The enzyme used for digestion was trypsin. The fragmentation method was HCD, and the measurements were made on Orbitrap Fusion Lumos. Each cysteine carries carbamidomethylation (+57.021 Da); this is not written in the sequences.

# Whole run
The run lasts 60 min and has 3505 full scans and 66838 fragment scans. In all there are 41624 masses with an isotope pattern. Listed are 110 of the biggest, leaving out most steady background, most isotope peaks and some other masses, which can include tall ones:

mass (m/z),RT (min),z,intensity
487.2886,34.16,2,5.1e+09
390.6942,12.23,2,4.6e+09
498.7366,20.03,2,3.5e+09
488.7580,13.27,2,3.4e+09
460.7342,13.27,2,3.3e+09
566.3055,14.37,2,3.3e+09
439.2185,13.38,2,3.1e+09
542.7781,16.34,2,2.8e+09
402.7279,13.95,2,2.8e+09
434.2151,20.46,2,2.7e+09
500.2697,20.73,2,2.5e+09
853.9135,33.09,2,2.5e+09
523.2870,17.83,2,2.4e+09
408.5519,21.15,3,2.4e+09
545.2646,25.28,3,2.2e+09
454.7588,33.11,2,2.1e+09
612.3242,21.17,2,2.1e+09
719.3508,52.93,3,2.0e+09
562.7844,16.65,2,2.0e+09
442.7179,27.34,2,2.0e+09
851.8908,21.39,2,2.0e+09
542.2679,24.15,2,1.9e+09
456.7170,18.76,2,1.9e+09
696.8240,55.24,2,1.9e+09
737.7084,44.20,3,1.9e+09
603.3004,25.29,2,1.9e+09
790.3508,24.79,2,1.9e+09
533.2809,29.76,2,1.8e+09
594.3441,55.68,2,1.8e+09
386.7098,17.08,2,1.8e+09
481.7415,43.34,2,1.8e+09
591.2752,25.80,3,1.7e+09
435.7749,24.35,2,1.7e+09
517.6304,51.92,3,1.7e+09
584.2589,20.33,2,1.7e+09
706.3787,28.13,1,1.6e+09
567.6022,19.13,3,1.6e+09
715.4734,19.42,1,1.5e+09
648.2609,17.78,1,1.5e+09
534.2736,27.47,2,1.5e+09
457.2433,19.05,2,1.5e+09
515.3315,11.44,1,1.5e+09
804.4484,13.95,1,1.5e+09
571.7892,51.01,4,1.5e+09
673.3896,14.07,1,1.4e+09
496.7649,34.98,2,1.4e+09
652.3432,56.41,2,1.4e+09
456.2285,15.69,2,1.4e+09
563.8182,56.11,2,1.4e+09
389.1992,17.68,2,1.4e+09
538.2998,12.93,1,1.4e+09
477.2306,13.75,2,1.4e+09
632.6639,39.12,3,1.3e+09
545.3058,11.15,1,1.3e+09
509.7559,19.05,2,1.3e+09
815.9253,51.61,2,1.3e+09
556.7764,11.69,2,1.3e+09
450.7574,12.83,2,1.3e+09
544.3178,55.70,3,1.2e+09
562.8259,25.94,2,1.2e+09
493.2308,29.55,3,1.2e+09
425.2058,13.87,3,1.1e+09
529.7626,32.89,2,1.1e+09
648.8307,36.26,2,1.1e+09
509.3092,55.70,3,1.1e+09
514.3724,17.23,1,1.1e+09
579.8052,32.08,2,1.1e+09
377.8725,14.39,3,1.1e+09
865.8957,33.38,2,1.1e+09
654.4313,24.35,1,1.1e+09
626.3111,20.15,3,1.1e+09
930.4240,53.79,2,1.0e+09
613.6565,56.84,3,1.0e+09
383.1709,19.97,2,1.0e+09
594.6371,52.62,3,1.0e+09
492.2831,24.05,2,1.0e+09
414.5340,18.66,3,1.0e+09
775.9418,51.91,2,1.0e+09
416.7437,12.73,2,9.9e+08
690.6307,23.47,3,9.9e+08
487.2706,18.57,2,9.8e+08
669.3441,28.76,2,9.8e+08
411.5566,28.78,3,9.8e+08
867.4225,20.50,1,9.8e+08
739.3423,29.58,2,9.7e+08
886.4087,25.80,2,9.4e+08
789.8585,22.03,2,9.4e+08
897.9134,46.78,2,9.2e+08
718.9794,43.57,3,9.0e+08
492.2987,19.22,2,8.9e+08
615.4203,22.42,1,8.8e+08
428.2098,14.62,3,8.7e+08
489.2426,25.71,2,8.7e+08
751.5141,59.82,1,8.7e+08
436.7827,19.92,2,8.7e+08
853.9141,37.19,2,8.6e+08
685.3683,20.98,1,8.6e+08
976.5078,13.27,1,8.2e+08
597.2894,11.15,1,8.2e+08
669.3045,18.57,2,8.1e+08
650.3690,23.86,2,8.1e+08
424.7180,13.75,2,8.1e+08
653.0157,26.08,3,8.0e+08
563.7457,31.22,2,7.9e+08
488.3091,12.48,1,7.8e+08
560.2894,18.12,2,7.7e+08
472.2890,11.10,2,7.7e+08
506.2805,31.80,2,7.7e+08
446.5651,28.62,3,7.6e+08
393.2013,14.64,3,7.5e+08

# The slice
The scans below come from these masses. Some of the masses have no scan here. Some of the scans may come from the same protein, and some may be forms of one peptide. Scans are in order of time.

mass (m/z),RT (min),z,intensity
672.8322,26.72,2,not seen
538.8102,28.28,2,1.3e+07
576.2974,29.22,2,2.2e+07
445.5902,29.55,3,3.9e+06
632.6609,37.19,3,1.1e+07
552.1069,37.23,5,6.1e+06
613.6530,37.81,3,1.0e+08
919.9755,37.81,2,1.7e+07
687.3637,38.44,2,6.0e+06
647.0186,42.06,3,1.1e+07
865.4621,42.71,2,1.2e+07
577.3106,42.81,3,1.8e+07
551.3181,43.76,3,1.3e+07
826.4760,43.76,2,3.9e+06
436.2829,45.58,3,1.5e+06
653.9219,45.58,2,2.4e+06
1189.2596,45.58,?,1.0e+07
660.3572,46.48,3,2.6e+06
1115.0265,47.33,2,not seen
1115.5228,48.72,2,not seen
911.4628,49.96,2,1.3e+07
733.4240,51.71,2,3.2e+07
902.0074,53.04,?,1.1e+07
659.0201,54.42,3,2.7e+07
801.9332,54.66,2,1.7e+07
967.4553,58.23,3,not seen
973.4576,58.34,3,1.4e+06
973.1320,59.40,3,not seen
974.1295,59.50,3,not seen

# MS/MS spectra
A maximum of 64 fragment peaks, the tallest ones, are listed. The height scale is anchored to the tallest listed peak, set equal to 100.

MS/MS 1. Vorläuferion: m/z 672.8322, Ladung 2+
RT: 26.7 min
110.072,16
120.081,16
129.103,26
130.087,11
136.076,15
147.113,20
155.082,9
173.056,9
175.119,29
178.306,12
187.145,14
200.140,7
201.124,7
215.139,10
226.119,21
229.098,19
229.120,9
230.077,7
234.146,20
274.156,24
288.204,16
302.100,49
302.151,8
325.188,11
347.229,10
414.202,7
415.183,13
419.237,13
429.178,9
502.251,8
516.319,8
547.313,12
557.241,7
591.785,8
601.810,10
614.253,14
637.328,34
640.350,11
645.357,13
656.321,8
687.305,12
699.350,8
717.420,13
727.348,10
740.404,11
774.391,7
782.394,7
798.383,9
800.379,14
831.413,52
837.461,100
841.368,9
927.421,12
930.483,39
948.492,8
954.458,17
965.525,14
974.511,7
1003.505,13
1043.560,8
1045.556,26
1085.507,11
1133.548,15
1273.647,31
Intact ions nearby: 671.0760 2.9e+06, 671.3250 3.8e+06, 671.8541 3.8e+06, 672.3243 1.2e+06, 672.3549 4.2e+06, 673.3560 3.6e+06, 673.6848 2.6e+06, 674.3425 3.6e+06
Best hit: DGEIVGEGYHLR [firm, 99%]
Peak annotations: y1 175.119; y2 288.204; y6 774.391; y7 831.413; y8 930.483; y9 1043.560; b2 173.056; b3 302.100; b4 415.183; Imm-H 110.072; Imm-Y 136.076

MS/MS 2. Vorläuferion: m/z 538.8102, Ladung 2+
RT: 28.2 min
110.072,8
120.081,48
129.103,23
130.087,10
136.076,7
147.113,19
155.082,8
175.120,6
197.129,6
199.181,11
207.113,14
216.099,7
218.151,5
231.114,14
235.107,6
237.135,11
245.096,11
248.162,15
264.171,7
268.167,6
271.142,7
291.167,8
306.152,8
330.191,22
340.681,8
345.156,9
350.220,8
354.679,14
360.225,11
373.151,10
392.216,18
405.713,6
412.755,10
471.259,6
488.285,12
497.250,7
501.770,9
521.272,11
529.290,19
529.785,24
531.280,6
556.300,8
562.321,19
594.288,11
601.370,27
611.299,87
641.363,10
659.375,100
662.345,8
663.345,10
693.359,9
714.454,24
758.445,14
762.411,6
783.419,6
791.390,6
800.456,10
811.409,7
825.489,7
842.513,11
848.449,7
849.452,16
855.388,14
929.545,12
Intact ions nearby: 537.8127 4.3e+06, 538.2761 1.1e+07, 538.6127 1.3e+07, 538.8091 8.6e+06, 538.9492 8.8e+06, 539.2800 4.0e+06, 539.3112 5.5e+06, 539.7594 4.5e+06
Best hit: FSQLLQAAAK [firm, 99%]
Peak annotations: y1 147.113; y2 218.151; y4 360.225; y5 488.285; y6 601.370; y7 714.454; y8 842.513; y9 929.545; b2 235.107; y1-H2O 129.103; y1-NH3 130.087; y5-NH3 471.259; y8-NH3 825.489; b3-H2O 345.156; a2 207.113; internal QAA 271.142; Imm-F 120.081
Further peaks fit a co-eluting peptide: VHLM[Oxidation]NPM[Oxidation]VPGLTGSK, charge 3, m/z 538.27; its peaks: b2 237.135; y3 291.167; b3 350.220; y4 392.216; y6 562.321; b5 611.299; y7 659.375; y8 758.445; b7 855.388

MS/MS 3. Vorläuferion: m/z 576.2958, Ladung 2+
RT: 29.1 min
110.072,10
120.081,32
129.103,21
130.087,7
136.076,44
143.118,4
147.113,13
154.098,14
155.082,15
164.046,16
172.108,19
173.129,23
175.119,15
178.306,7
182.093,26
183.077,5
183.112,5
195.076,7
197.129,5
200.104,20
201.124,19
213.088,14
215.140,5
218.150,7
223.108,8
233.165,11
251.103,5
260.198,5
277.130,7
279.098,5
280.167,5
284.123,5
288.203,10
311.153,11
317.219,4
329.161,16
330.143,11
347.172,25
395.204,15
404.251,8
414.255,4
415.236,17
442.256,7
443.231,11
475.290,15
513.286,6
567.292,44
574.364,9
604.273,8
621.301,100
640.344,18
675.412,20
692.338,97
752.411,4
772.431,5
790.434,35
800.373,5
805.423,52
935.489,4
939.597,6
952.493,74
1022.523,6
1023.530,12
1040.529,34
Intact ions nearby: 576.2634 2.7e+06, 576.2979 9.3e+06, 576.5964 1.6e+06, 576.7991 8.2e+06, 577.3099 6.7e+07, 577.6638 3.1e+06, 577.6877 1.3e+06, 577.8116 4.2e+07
Best hit: QAFIAPEGYR [firm, 99%]
Peak annotations: y1 175.119; y3 395.204; y5 621.301; y5²⁺ 311.153; y6 692.338; y7 805.423; y8 952.493; y9 1023.530; b2 200.104; b3 347.172; y5-NH3 604.273; b2-H2O 182.093; b2-NH3 183.077; b3-H2O 329.161; b3-NH3 330.143; b4-NH3 443.231; b5-H2O 513.286; a2 172.108; precursor-H2O²⁺ 567.292; internal PEG 284.123; Imm-F 120.081; Imm-Y 136.076

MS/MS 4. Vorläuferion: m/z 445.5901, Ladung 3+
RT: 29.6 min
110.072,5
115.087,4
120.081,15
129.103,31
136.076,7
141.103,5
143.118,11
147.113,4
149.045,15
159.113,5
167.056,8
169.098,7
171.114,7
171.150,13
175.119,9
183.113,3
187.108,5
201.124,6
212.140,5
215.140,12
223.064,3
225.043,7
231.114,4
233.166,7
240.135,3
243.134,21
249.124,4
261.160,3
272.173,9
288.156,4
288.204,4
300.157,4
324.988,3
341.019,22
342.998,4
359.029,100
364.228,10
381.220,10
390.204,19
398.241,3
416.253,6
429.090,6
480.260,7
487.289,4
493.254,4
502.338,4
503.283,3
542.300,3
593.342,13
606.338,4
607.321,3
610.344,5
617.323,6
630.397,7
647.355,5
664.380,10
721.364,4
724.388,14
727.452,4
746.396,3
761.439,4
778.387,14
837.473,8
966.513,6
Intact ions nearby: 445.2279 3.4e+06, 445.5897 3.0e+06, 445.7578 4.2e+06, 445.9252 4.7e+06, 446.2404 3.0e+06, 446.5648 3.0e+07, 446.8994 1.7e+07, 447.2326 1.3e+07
Best hit: VVGLEINANHLR [good, 90%]
Peak annotations: y1 175.119; y2 288.204; y5 610.344; y6 724.388; y7 837.473; y8 966.513; a2 171.150; Imm-H 110.072

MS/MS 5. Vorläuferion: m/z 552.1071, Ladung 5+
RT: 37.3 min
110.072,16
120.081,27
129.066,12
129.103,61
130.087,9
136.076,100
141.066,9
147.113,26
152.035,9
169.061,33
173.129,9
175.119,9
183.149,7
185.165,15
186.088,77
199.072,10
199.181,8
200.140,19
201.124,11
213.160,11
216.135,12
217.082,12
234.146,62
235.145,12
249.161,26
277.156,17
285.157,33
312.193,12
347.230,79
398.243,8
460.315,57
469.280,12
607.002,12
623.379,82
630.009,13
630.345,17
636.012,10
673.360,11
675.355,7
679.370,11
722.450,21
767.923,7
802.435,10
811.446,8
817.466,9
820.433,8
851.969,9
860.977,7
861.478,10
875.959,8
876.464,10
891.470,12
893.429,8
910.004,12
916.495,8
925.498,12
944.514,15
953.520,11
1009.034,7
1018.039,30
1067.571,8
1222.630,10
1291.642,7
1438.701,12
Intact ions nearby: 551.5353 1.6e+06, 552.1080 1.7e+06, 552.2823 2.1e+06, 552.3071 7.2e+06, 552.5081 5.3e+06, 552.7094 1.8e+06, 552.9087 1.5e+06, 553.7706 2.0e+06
Best hit: none found

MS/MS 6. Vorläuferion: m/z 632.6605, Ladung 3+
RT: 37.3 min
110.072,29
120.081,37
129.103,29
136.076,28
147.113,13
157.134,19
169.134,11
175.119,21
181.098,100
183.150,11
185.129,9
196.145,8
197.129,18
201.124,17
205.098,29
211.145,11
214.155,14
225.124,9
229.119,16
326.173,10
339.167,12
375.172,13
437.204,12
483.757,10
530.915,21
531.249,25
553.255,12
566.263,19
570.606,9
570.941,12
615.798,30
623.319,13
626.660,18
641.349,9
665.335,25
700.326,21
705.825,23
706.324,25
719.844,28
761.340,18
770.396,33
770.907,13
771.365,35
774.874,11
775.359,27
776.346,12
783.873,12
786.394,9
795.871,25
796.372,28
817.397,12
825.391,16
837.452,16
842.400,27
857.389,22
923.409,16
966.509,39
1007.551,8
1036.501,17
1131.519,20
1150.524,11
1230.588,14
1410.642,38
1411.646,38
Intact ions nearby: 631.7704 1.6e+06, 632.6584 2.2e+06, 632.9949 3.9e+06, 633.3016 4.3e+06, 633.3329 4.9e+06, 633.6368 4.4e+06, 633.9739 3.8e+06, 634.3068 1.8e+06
Best hit: none found

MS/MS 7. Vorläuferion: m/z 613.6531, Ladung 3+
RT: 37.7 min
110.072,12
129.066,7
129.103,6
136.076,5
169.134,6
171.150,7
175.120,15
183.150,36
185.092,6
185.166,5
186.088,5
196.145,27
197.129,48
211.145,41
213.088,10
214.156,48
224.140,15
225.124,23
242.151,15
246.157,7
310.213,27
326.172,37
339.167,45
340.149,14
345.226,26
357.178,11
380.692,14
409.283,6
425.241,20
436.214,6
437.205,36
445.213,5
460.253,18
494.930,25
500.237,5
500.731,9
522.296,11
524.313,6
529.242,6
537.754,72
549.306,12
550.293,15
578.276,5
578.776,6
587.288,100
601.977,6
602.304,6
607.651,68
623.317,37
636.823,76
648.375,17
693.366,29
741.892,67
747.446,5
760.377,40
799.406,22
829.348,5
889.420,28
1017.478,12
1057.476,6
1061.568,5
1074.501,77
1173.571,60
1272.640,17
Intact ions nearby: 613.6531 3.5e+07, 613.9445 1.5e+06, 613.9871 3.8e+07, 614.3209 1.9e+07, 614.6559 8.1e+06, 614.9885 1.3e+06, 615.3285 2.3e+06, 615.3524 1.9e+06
Best hit: QLDPLVVGQEHYDVAR [firm, 99%]
Peak annotations: y1 175.120; y2 246.157; y3 345.226; y4 460.253; y5 623.317; y6 760.377; y6²⁺ 380.692; y7 889.420; y7²⁺ 445.213; y8 1017.478; y9 1074.501; y9²⁺ 537.754; y10 1173.571; y10²⁺ 587.288; y11 1272.640; y11²⁺ 636.823; y12²⁺ 693.366; y13²⁺ 741.892; y13³⁺ 494.930; y14²⁺ 799.406; b2 242.151; b3 357.178; y8-H2O²⁺ 500.237; y8-NH3²⁺ 500.731; y9-NH3 1057.476; y9-NH3²⁺ 529.242; y10-NH3²⁺ 578.776; b2-H2O 224.140; b2-NH3 225.124; b3-H2O 339.167; b3-NH3 340.149; b4-NH3 437.205; b5-H2O 549.306; b5-NH3 550.293; b6-H2O 648.375; b7-H2O 747.446; b10-H2O 1061.568; a2 214.156; precursor-H2O³⁺ 607.651; internal PL-CO 183.150; internal DP-CO 185.092; internal GQ 186.088; internal PL 211.145; internal DP 213.088; internal PLV 310.213; internal LDP 326.172; internal PLVV 409.283; internal DPLV 425.241; Imm-H 110.072; Imm-Y 136.076

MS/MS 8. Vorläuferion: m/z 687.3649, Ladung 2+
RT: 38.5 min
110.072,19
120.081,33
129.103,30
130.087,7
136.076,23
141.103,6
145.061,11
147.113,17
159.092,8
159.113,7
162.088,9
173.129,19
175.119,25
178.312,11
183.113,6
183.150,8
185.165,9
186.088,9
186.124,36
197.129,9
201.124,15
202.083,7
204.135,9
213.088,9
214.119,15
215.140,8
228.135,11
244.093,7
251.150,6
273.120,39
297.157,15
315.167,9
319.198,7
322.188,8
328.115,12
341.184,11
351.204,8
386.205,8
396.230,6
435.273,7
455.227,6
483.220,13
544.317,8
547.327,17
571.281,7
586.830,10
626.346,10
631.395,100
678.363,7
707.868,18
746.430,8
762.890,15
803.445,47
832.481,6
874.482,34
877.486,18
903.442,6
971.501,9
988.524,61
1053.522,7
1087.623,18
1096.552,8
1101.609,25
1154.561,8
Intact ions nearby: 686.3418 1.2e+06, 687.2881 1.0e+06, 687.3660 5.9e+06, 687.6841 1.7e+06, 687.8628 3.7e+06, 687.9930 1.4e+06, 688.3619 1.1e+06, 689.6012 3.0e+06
Best hit: SGQLNAGDPVLFR [firm, 99%]
Peak annotations: y1 175.119; y2 322.188; y3 435.273; y5 631.395; y7 803.445; y8 874.482; y9 988.524; y10 1101.609; b2 145.061; b3 273.120; b4 386.205; b6 571.281; y9-NH3 971.501; b5-NH3 483.220; precursor-H2O²⁺ 678.363; internal GQ 186.088; internal PV 197.129; internal DP 213.088; internal LN 228.135; internal AGD 244.093; Imm-F 120.081

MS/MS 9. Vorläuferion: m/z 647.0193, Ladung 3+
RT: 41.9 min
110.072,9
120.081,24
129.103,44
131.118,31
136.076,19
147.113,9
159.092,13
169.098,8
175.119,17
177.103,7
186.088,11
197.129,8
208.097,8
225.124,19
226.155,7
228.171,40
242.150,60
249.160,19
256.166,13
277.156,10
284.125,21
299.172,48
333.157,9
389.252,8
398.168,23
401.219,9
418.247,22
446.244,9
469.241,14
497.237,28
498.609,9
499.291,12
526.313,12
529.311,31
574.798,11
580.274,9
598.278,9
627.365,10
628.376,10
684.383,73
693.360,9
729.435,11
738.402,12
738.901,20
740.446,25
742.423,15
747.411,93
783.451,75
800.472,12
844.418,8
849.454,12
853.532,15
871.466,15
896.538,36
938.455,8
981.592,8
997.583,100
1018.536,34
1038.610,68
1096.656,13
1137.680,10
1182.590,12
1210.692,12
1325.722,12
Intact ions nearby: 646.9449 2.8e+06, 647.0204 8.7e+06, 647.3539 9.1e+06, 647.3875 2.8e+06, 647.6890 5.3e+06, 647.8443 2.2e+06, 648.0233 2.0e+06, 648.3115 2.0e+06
Best hit: LQGFPADNVTIVGTHTLR [firm, 99%]
Peak annotations: y1 175.119; y3 389.252; y4 526.313; y5 627.365; y6 684.383; y7 783.451; y8 896.538; y9 997.583; y9²⁺ 499.291; y10 1096.656; y11 1210.692; y12 1325.722; y14²⁺ 747.411; y16²⁺ 849.454; b2 242.150; b3 299.172; b4 446.244; y14-H2O²⁺ 738.402; y14-NH3²⁺ 738.901; b2-NH3 225.124; a4 418.247; internal PA 169.098; internal QG 186.088; internal PAD 284.125; internal QGF 333.157; internal PADN 398.168; internal PADNV 497.237; Imm-H 110.072; Imm-F 120.081

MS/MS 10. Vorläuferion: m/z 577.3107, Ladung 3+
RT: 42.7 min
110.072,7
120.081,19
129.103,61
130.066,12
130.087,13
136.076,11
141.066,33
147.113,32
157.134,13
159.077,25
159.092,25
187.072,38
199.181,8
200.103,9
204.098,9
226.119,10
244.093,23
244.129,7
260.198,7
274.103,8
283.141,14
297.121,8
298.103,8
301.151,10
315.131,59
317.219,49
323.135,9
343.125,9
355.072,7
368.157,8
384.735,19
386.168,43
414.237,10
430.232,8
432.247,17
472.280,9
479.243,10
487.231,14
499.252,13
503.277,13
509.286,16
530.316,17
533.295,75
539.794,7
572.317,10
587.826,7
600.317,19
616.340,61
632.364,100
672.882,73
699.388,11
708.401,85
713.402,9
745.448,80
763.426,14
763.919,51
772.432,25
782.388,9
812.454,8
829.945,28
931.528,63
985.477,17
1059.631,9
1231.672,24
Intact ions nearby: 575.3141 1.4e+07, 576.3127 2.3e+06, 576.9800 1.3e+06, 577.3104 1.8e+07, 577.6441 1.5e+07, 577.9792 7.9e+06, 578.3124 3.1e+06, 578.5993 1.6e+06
Best hit: ADQAIGDKWLVTDGLK [firm, 99%]
Peak annotations: y1 147.113; y2 260.198; y3 317.219; y4 432.247; y5 533.295; y6 632.364; y7 745.448; y8 931.528; y9 1059.631; y9²⁺ 530.316; y10²⁺ 587.826; y11 1231.672; y11²⁺ 616.340; y12²⁺ 672.882; y13²⁺ 708.401; y14²⁺ 772.432; y15²⁺ 829.945; b2 187.072; b3 315.131; b4 386.168; b5 499.252; b9 985.477; y1-H2O 129.103; y1-NH3 130.087; y4-H2O 414.237; y14-H2O²⁺ 763.426; y14-NH3²⁺ 763.919; b3-H2O 297.121; b3-NH3 298.103; b4-H2O 368.157; a2 159.077; internal QA 200.103; internal DQ 244.093; internal DK 244.129; internal TDG 274.103; internal GDK 301.151; internal GDKW 487.231; Imm-W 159.092

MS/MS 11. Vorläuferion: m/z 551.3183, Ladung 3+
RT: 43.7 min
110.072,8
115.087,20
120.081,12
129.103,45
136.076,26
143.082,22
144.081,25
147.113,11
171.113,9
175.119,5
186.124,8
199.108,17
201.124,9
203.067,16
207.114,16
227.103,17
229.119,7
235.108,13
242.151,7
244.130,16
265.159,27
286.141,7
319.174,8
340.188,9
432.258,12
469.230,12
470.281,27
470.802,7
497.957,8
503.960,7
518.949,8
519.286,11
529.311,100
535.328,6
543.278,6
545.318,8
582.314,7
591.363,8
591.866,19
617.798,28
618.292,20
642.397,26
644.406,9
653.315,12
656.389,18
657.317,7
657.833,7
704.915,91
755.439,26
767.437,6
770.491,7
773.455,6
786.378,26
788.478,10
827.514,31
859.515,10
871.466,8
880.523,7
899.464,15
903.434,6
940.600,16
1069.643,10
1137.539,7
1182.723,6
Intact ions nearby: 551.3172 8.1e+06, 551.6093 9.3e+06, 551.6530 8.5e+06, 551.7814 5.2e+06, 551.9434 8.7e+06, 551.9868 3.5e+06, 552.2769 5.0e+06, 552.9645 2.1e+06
Best hit: AATPELELGKLPLGSR [firm, 99%]
Peak annotations: y1 175.119; y3 319.174; y4 432.258; y5 529.311; y5²⁺ 265.159; y6 642.397; y7 770.491; y8 827.514; y9 940.600; y9²⁺ 470.802; y10 1069.643; y10²⁺ 535.328; y11 1182.723; y11²⁺ 591.866; y12²⁺ 656.389; y13²⁺ 704.915; y13³⁺ 470.281; y14²⁺ 755.439; y14³⁺ 503.960; b2 143.082; b3 244.130; a2 115.087; precursor-H2O³⁺ 545.318; internal LG 171.113; internal GK 186.124; internal TP 199.108; internal PE 227.103; internal PEL 340.188; internal PELE 469.230; internal PELEL 582.314

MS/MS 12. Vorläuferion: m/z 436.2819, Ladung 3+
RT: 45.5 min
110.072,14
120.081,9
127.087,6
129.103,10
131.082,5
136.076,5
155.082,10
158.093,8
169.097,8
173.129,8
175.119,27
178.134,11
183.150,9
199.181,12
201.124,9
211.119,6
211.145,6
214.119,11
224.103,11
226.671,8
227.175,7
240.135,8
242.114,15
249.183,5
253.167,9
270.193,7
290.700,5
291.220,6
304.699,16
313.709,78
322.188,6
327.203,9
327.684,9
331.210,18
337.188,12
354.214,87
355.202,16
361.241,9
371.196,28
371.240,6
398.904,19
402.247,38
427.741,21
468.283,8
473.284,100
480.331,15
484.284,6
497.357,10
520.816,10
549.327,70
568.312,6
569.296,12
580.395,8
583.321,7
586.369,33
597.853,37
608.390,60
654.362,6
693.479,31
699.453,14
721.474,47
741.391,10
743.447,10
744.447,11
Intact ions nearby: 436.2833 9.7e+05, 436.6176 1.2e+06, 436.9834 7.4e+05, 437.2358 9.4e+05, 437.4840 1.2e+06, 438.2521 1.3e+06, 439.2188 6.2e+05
Best hit: IRPLQLLAAGVR [firm, 99%]
Peak annotations: y1 175.119; y3 331.210; y4 402.247; y5 473.284; y6 586.369; y7 699.453; b2 270.193; b4 480.331; b5 608.390; b5²⁺ 304.699; b6 721.474; b6²⁺ 361.241; y1-NH3 158.093; b2-NH3 253.167; b2-NH3²⁺ 127.087; a5 580.395; a6 693.479

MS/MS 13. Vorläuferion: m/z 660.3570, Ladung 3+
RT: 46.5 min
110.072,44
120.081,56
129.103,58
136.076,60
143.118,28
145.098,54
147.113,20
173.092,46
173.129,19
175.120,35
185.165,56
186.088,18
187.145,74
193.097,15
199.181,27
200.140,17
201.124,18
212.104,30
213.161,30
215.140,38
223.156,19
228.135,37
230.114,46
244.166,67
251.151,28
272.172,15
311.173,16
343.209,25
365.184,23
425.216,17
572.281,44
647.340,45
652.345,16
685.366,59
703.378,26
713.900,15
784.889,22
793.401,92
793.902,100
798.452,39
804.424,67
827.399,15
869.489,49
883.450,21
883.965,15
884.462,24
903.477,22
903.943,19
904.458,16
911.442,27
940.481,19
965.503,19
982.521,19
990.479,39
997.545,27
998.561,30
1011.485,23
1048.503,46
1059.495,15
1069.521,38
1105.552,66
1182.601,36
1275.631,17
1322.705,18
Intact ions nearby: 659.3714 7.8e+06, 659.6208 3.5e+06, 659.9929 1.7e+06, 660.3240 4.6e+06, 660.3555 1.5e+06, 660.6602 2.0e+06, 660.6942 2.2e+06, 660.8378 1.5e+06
Best hit: VLDSKNPEVQALLNDAPR [firm, 99%]
Peak annotations: y1 175.120; y2 272.172; y3 343.209; y5 572.281; y6 685.366; y7 798.452; y8 869.489; y9 997.545; y12 1322.705; y16²⁺ 883.965; b2 213.161; b8 883.450; b9 982.521; b9-NH3 965.503; a2 185.165; y16²⁺ iso1 884.462

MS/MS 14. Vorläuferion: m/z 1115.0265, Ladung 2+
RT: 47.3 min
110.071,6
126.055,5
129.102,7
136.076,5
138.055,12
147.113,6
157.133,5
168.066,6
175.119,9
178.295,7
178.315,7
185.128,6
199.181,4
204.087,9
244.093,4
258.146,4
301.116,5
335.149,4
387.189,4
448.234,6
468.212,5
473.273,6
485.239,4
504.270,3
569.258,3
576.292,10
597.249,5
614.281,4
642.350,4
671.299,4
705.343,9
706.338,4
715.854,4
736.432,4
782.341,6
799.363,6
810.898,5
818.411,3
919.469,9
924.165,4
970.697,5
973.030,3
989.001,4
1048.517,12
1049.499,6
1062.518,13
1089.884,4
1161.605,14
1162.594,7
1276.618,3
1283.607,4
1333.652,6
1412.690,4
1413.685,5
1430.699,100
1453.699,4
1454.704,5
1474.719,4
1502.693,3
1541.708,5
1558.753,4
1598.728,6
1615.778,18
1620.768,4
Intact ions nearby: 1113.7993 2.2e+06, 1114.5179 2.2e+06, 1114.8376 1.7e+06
Best hit: ALENGEGQPGDIETLEQLCR [firm, 99%]
Peak annotations: y1 175.119; y2 335.149; y3 448.234; y4 576.292; y5 705.343; y6 818.411; y7 919.469; y8 1048.517; y9 1161.605; y10 1276.618; y11 1333.652; y12 1430.699; y12²⁺ 715.854; y13 1558.753; y14 1615.778; b2 185.128; b5 485.239; b6 614.281; b7 671.299; b8 799.363; y12-H2O 1412.690; y12-NH3 1413.685; y13-NH3 1541.708; y14-NH3 1598.728; b5-NH3 468.212; b6-NH3 597.249; b8-NH3 782.341; a2 157.133; internal EN 244.093; internal ENG 301.116

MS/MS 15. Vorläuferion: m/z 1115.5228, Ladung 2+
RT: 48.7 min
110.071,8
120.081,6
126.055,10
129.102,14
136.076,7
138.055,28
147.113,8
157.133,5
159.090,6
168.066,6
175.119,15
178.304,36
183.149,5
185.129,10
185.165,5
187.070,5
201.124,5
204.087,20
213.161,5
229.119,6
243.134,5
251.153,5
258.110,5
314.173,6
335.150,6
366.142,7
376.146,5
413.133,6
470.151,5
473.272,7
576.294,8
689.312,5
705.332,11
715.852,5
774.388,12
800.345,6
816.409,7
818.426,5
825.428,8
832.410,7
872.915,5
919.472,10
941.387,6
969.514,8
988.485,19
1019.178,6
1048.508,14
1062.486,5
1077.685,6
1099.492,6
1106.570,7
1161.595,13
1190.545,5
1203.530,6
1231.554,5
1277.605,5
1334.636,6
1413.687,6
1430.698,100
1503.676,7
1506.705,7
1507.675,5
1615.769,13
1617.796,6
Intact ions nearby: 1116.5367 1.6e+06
Relative to scan 14, this peptide measures about 0.99 Da heavier. The peaks in common include that scan's y5, y6, y7, y8, y9, y12, y12²⁺ and y14. Moved by the same mass: scan 14's b8 to 800.345.
Best hit: ALEN[Deamidated]GEGQPGDIETLEQLCR [good, 90%]
Peak annotations: y1 175.119; y2 335.150; y4 576.294; y5 705.332; y6 818.426; y7 919.472; y8 1048.508; y9 1161.595; y12 1430.698; y12²⁺ 715.852; y14 1615.769; y15²⁺ 872.915; b2 185.129; b3 314.173; b8 800.345; a2 157.133

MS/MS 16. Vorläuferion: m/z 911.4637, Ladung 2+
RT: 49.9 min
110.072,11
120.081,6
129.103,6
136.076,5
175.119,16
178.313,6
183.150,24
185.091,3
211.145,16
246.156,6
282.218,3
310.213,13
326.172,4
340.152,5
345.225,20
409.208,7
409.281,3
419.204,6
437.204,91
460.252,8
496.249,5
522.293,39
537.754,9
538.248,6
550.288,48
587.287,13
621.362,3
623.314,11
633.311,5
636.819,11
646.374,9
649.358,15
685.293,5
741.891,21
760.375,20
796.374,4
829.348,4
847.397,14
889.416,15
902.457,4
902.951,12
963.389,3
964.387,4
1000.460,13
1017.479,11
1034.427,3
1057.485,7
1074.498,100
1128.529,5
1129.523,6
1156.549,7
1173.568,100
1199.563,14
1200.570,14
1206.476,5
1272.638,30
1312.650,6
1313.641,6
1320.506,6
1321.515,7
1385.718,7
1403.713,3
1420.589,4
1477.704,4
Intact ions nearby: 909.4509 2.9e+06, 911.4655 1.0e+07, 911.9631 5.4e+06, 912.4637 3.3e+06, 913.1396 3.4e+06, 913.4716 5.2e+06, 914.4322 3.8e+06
Against scan 7, this peptide measures about 17.02 Da lighter. Shared peaks include that scan's y8, y9, y9²⁺, y10, y10²⁺, y11, y11²⁺ and y13²⁺. Moved by the same mass: scan 7's b3 to 340.152.
Best hit: [Gln->pyro-Glu]-QLDPLVVGQEHYDVAR [firm, 99%]
Peak annotations: y1 175.119; y2 246.156; y3 345.225; y4 460.252; y5 623.314; y6 760.375; y7 889.416; y8 1017.479; y9 1074.498; y9²⁺ 537.754; y10 1173.568; y10²⁺ 587.287; y11 1272.638; y11²⁺ 636.819; y12 1385.718; y13²⁺ 741.891; b3 340.152; b4 437.204; b5 550.288; b6 649.358; b13 1477.704; y8-NH3 1000.460; y10-NH3 1156.549; a4 409.208; a5 522.293; a6 621.362; precursor-H2O²⁺ 902.457; precursor-NH3²⁺ 902.951; internal PL-CO 183.150; internal PL 211.145; internal PLV 310.213; internal LDP 326.172; internal PLVV 409.281; Imm-H 110.072; Imm-Y 136.076

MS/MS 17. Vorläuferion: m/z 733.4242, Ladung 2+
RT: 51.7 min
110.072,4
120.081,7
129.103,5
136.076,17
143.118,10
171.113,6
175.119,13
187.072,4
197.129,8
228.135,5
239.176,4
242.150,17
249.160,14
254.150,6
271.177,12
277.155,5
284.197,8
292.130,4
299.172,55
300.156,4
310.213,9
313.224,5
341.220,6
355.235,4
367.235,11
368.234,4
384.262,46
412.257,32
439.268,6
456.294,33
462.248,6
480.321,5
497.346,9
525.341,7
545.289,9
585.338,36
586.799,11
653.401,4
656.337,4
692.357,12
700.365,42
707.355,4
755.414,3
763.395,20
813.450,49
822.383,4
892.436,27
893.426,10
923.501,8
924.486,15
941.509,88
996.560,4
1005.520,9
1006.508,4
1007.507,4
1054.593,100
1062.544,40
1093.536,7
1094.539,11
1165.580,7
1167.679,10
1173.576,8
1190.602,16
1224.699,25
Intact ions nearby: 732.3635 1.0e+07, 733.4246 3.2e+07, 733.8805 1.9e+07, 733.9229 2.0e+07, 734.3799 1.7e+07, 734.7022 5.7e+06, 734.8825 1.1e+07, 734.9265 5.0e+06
Best hit: AGIGIIQIDEPALR [firm, 99%]
Peak annotations: y1 175.119; y4 456.294; y5 585.338; y6 700.365; y7 813.450; y8 941.509; y9 1054.593; y10 1167.679; y11 1224.699; b3 242.150; b4 299.172; b5 412.257; b6 525.341; b7 653.401; y2-NH3 271.177; y4-NH3 439.268; y8-H2O 923.501; y8-NH3 924.486; y8-H2O²⁺ 462.248; a5 384.262; a6 497.346; internal GI-CO 143.118; internal GI 171.113; internal GIG 228.135; internal IGI 284.197; internal GIGI 341.220; internal IIQ 355.235

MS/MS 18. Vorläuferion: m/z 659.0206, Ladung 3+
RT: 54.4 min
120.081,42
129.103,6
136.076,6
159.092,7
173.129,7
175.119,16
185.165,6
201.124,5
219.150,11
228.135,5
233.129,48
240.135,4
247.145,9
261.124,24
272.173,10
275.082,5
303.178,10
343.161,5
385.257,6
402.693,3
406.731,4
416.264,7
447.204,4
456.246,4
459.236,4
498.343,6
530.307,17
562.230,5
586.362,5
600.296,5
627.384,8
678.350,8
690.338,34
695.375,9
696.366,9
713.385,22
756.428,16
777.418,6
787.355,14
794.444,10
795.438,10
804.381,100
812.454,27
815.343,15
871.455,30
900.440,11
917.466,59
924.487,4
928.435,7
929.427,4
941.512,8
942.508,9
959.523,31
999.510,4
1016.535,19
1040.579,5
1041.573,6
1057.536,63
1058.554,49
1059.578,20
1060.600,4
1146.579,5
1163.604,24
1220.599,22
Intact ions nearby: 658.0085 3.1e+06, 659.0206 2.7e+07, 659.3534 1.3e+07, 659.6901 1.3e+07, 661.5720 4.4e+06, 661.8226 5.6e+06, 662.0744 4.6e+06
Best hit: EKLDNLVFVINCNLQR [firm, 99%]
Peak annotations: y1 175.119; y2 303.178; y3 416.264; y4 530.307; y5 690.338; y6 804.381; y6²⁺ 402.693; y7 917.466; y7²⁺ 459.236; y8 1016.535; y9 1163.604; b5 600.296; b6 713.385; b7 812.454; b7²⁺ 406.731; b8 959.523; y6-NH3 787.355; y7-NH3 900.440; y8-NH3 999.510; y9-NH3 1146.579; b2-H2O 240.135; b6-H2O 695.375; b7-H2O 794.444; b8-H2O 941.512; b9-H2O 1040.579; b9-NH3 1041.573; internal VF-CO 219.150; internal NL 228.135; internal VF 247.145; internal NC 275.082; internal LDN 343.161; internal LDNL 456.246; Imm-F 120.081; b8-H2O iso1 942.508

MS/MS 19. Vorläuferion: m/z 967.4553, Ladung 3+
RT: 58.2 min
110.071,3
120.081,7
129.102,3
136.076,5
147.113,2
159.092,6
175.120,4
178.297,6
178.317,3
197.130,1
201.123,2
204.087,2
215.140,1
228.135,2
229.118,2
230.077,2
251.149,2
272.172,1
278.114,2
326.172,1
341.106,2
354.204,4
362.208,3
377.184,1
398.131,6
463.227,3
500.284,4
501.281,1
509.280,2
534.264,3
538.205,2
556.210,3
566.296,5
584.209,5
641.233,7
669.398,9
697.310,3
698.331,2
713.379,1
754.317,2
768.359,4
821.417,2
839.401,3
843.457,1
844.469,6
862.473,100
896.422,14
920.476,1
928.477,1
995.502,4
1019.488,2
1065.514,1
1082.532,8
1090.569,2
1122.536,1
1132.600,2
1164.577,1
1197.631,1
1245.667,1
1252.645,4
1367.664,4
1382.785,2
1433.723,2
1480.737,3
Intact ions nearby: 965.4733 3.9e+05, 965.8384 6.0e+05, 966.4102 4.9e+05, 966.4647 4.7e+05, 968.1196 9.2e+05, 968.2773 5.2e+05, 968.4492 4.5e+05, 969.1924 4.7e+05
Best hit: AN[Ammonia-loss]GDGWGLSSSYEIIDGLSVGAAYASSNR [fair, 70%]
Peak annotations: y1 175.120; y4 463.227; y5 534.264; y7 768.359; y8 839.401; y9 896.422; y10 995.502; y11 1082.532; y13 1252.645; y14 1367.664; y15 1480.737; b4 341.106; b5 398.131; b6 584.209; b7 641.233; b8 754.317; internal VGA 228.135; internal GDG 230.077; internal AAYA 377.184; Imm-Y 136.076; Imm-W 159.092

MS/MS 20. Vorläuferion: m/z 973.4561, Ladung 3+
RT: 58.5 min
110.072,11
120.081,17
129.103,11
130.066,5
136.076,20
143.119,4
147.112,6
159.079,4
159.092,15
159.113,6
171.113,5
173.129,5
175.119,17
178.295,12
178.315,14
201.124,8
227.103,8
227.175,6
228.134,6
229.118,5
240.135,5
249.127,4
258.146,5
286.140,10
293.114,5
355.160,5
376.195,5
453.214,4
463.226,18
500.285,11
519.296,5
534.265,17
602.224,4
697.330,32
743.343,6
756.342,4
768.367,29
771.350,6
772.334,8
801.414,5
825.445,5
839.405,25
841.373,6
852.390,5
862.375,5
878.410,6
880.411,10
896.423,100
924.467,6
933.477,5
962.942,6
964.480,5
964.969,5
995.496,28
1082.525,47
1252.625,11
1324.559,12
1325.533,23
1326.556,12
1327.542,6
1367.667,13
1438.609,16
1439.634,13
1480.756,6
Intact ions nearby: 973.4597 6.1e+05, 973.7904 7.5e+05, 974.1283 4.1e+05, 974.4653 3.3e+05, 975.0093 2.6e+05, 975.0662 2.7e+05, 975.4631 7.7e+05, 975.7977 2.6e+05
Best hit: AN[Deamidated]GDGWGLSSSYEIIDGLSVGAAYASSNR [good, 90%]
Peak annotations: y1 175.119; y3 376.195; y4 463.226; y5 534.265; y6 697.330; y7 768.367; y8 839.405; y9 896.423; y10 995.496; y11 1082.525; y13 1252.625; y14 1367.667; y15 1480.756; b6 602.224; b8 772.334; b13 1325.533; b14 1438.609; y9-H2O 878.410; a2 159.079; internal GL-CO 143.119; internal GL 171.113; internal LS-CO 173.129; internal LS 201.124; internal II 227.175; internal VGA 228.134; internal ID 229.118; internal GLS-H2O 240.135; internal GLS 258.146; internal IDG 286.140; internal YE 293.114; Imm-Y 136.076; Imm-W 159.092

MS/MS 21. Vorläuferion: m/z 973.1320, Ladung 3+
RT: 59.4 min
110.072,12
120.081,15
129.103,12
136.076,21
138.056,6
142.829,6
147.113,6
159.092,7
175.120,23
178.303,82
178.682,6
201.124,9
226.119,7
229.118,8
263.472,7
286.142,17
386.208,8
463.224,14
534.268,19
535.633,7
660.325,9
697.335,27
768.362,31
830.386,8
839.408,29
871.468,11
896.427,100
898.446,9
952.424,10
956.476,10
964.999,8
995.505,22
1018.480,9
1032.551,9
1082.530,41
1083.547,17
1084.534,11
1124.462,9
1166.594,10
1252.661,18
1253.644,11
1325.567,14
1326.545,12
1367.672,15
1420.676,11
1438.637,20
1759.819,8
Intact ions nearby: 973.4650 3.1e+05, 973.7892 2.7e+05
Against scan 20, the neutral mass is about 0.97 Da lighter. Shared peaks include that scan's y5, y6, y7, y8, y9, y10, y11 and y14.
Best hit: ANGDGWGLSSSYEIIDGLSVGAAYASSNR [good, 90%]
Peak annotations: y1 175.120; y4 463.224; y5 534.268; y6 697.335; y7 768.362; y8 839.408; y9 896.427; y10 995.505; y11 1082.530; y13 1252.661; y14 1367.672; internal LS 201.124; internal ID 229.118; internal IDG 286.142; Imm-Y 136.076; Imm-W 159.092

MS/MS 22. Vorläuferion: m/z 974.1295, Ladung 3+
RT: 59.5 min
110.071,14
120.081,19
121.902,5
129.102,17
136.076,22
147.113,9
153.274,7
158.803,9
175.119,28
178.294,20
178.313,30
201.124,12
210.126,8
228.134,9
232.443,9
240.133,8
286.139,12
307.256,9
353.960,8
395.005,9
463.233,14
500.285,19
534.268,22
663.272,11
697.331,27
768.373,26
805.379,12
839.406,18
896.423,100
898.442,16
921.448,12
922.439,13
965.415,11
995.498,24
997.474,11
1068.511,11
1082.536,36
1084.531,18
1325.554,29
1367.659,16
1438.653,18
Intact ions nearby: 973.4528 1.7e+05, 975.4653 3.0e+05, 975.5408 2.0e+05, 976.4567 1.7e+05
Best hit: AN[Deamidated]GDGWGLSSSYEIIDGLSVGAAYASSNR isolated at M+2 [fair, 75%]; ANGDGWGLSSSYEIIDGLSVGAAYASSNR isolated at M+3 [speculative, 15%]
A deamidated peptide is hard to tell from a heavier isotope of the unmodified one.
Peak annotations, assuming the first: y1 175.119; y4 463.233; y5 534.268; y6 697.331; y7 768.373; y8 839.406; y9 896.423; y10 995.498; y11 1082.536; y14 1367.659; b13 1325.554; internal LS 201.124; internal VGA 228.134; Imm-Y 136.076

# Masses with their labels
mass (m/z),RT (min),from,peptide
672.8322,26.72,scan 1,DGEIVGEGYHLR
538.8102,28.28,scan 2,FSQLLQAAAK
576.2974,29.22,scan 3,QAFIAPEGYR
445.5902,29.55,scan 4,VVGLEINANHLR
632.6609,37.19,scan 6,unknown
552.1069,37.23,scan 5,unknown
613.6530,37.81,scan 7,QLDPLVVGQEHYDVAR
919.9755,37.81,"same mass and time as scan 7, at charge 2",QLDPLVVGQEHYDVAR
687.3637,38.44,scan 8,SGQLNAGDPVLFR
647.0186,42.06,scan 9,LQGFPADNVTIVGTHTLR
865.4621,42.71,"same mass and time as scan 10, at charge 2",ADQAIGDKWLVTDGLK
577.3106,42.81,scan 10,ADQAIGDKWLVTDGLK
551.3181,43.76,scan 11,AATPELELGKLPLGSR
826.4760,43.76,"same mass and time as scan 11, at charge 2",AATPELELGKLPLGSR
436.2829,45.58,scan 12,IRPLQLLAAGVR
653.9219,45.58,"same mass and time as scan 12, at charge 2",IRPLQLLAAGVR
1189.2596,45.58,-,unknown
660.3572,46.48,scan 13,VLDSKNPEVQALLNDAPR
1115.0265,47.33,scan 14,ALENGEGQPGDIETLEQLCR
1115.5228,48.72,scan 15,ALEN[Deamidated]GEGQPGDIETLEQLCR
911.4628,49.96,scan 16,[Gln->pyro-Glu]-QLDPLVVGQEHYDVAR
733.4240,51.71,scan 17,AGIGIIQIDEPALR
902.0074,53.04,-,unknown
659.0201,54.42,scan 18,EKLDNLVFVINCNLQR
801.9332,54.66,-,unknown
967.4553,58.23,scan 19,AN[Ammonia-loss]GDGWGLSSSYEIIDGLSVGAAYASSNR (uncertain)
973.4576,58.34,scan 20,AN[Deamidated]GDGWGLSSSYEIIDGLSVGAAYASSNR
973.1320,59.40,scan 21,ANGDGWGLSSSYEIIDGLSVGAAYASSNR
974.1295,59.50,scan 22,AN[Deamidated]GDGWGLSSSYEIIDGLSVGAAYASSNR isolated at M+2 (uncertain)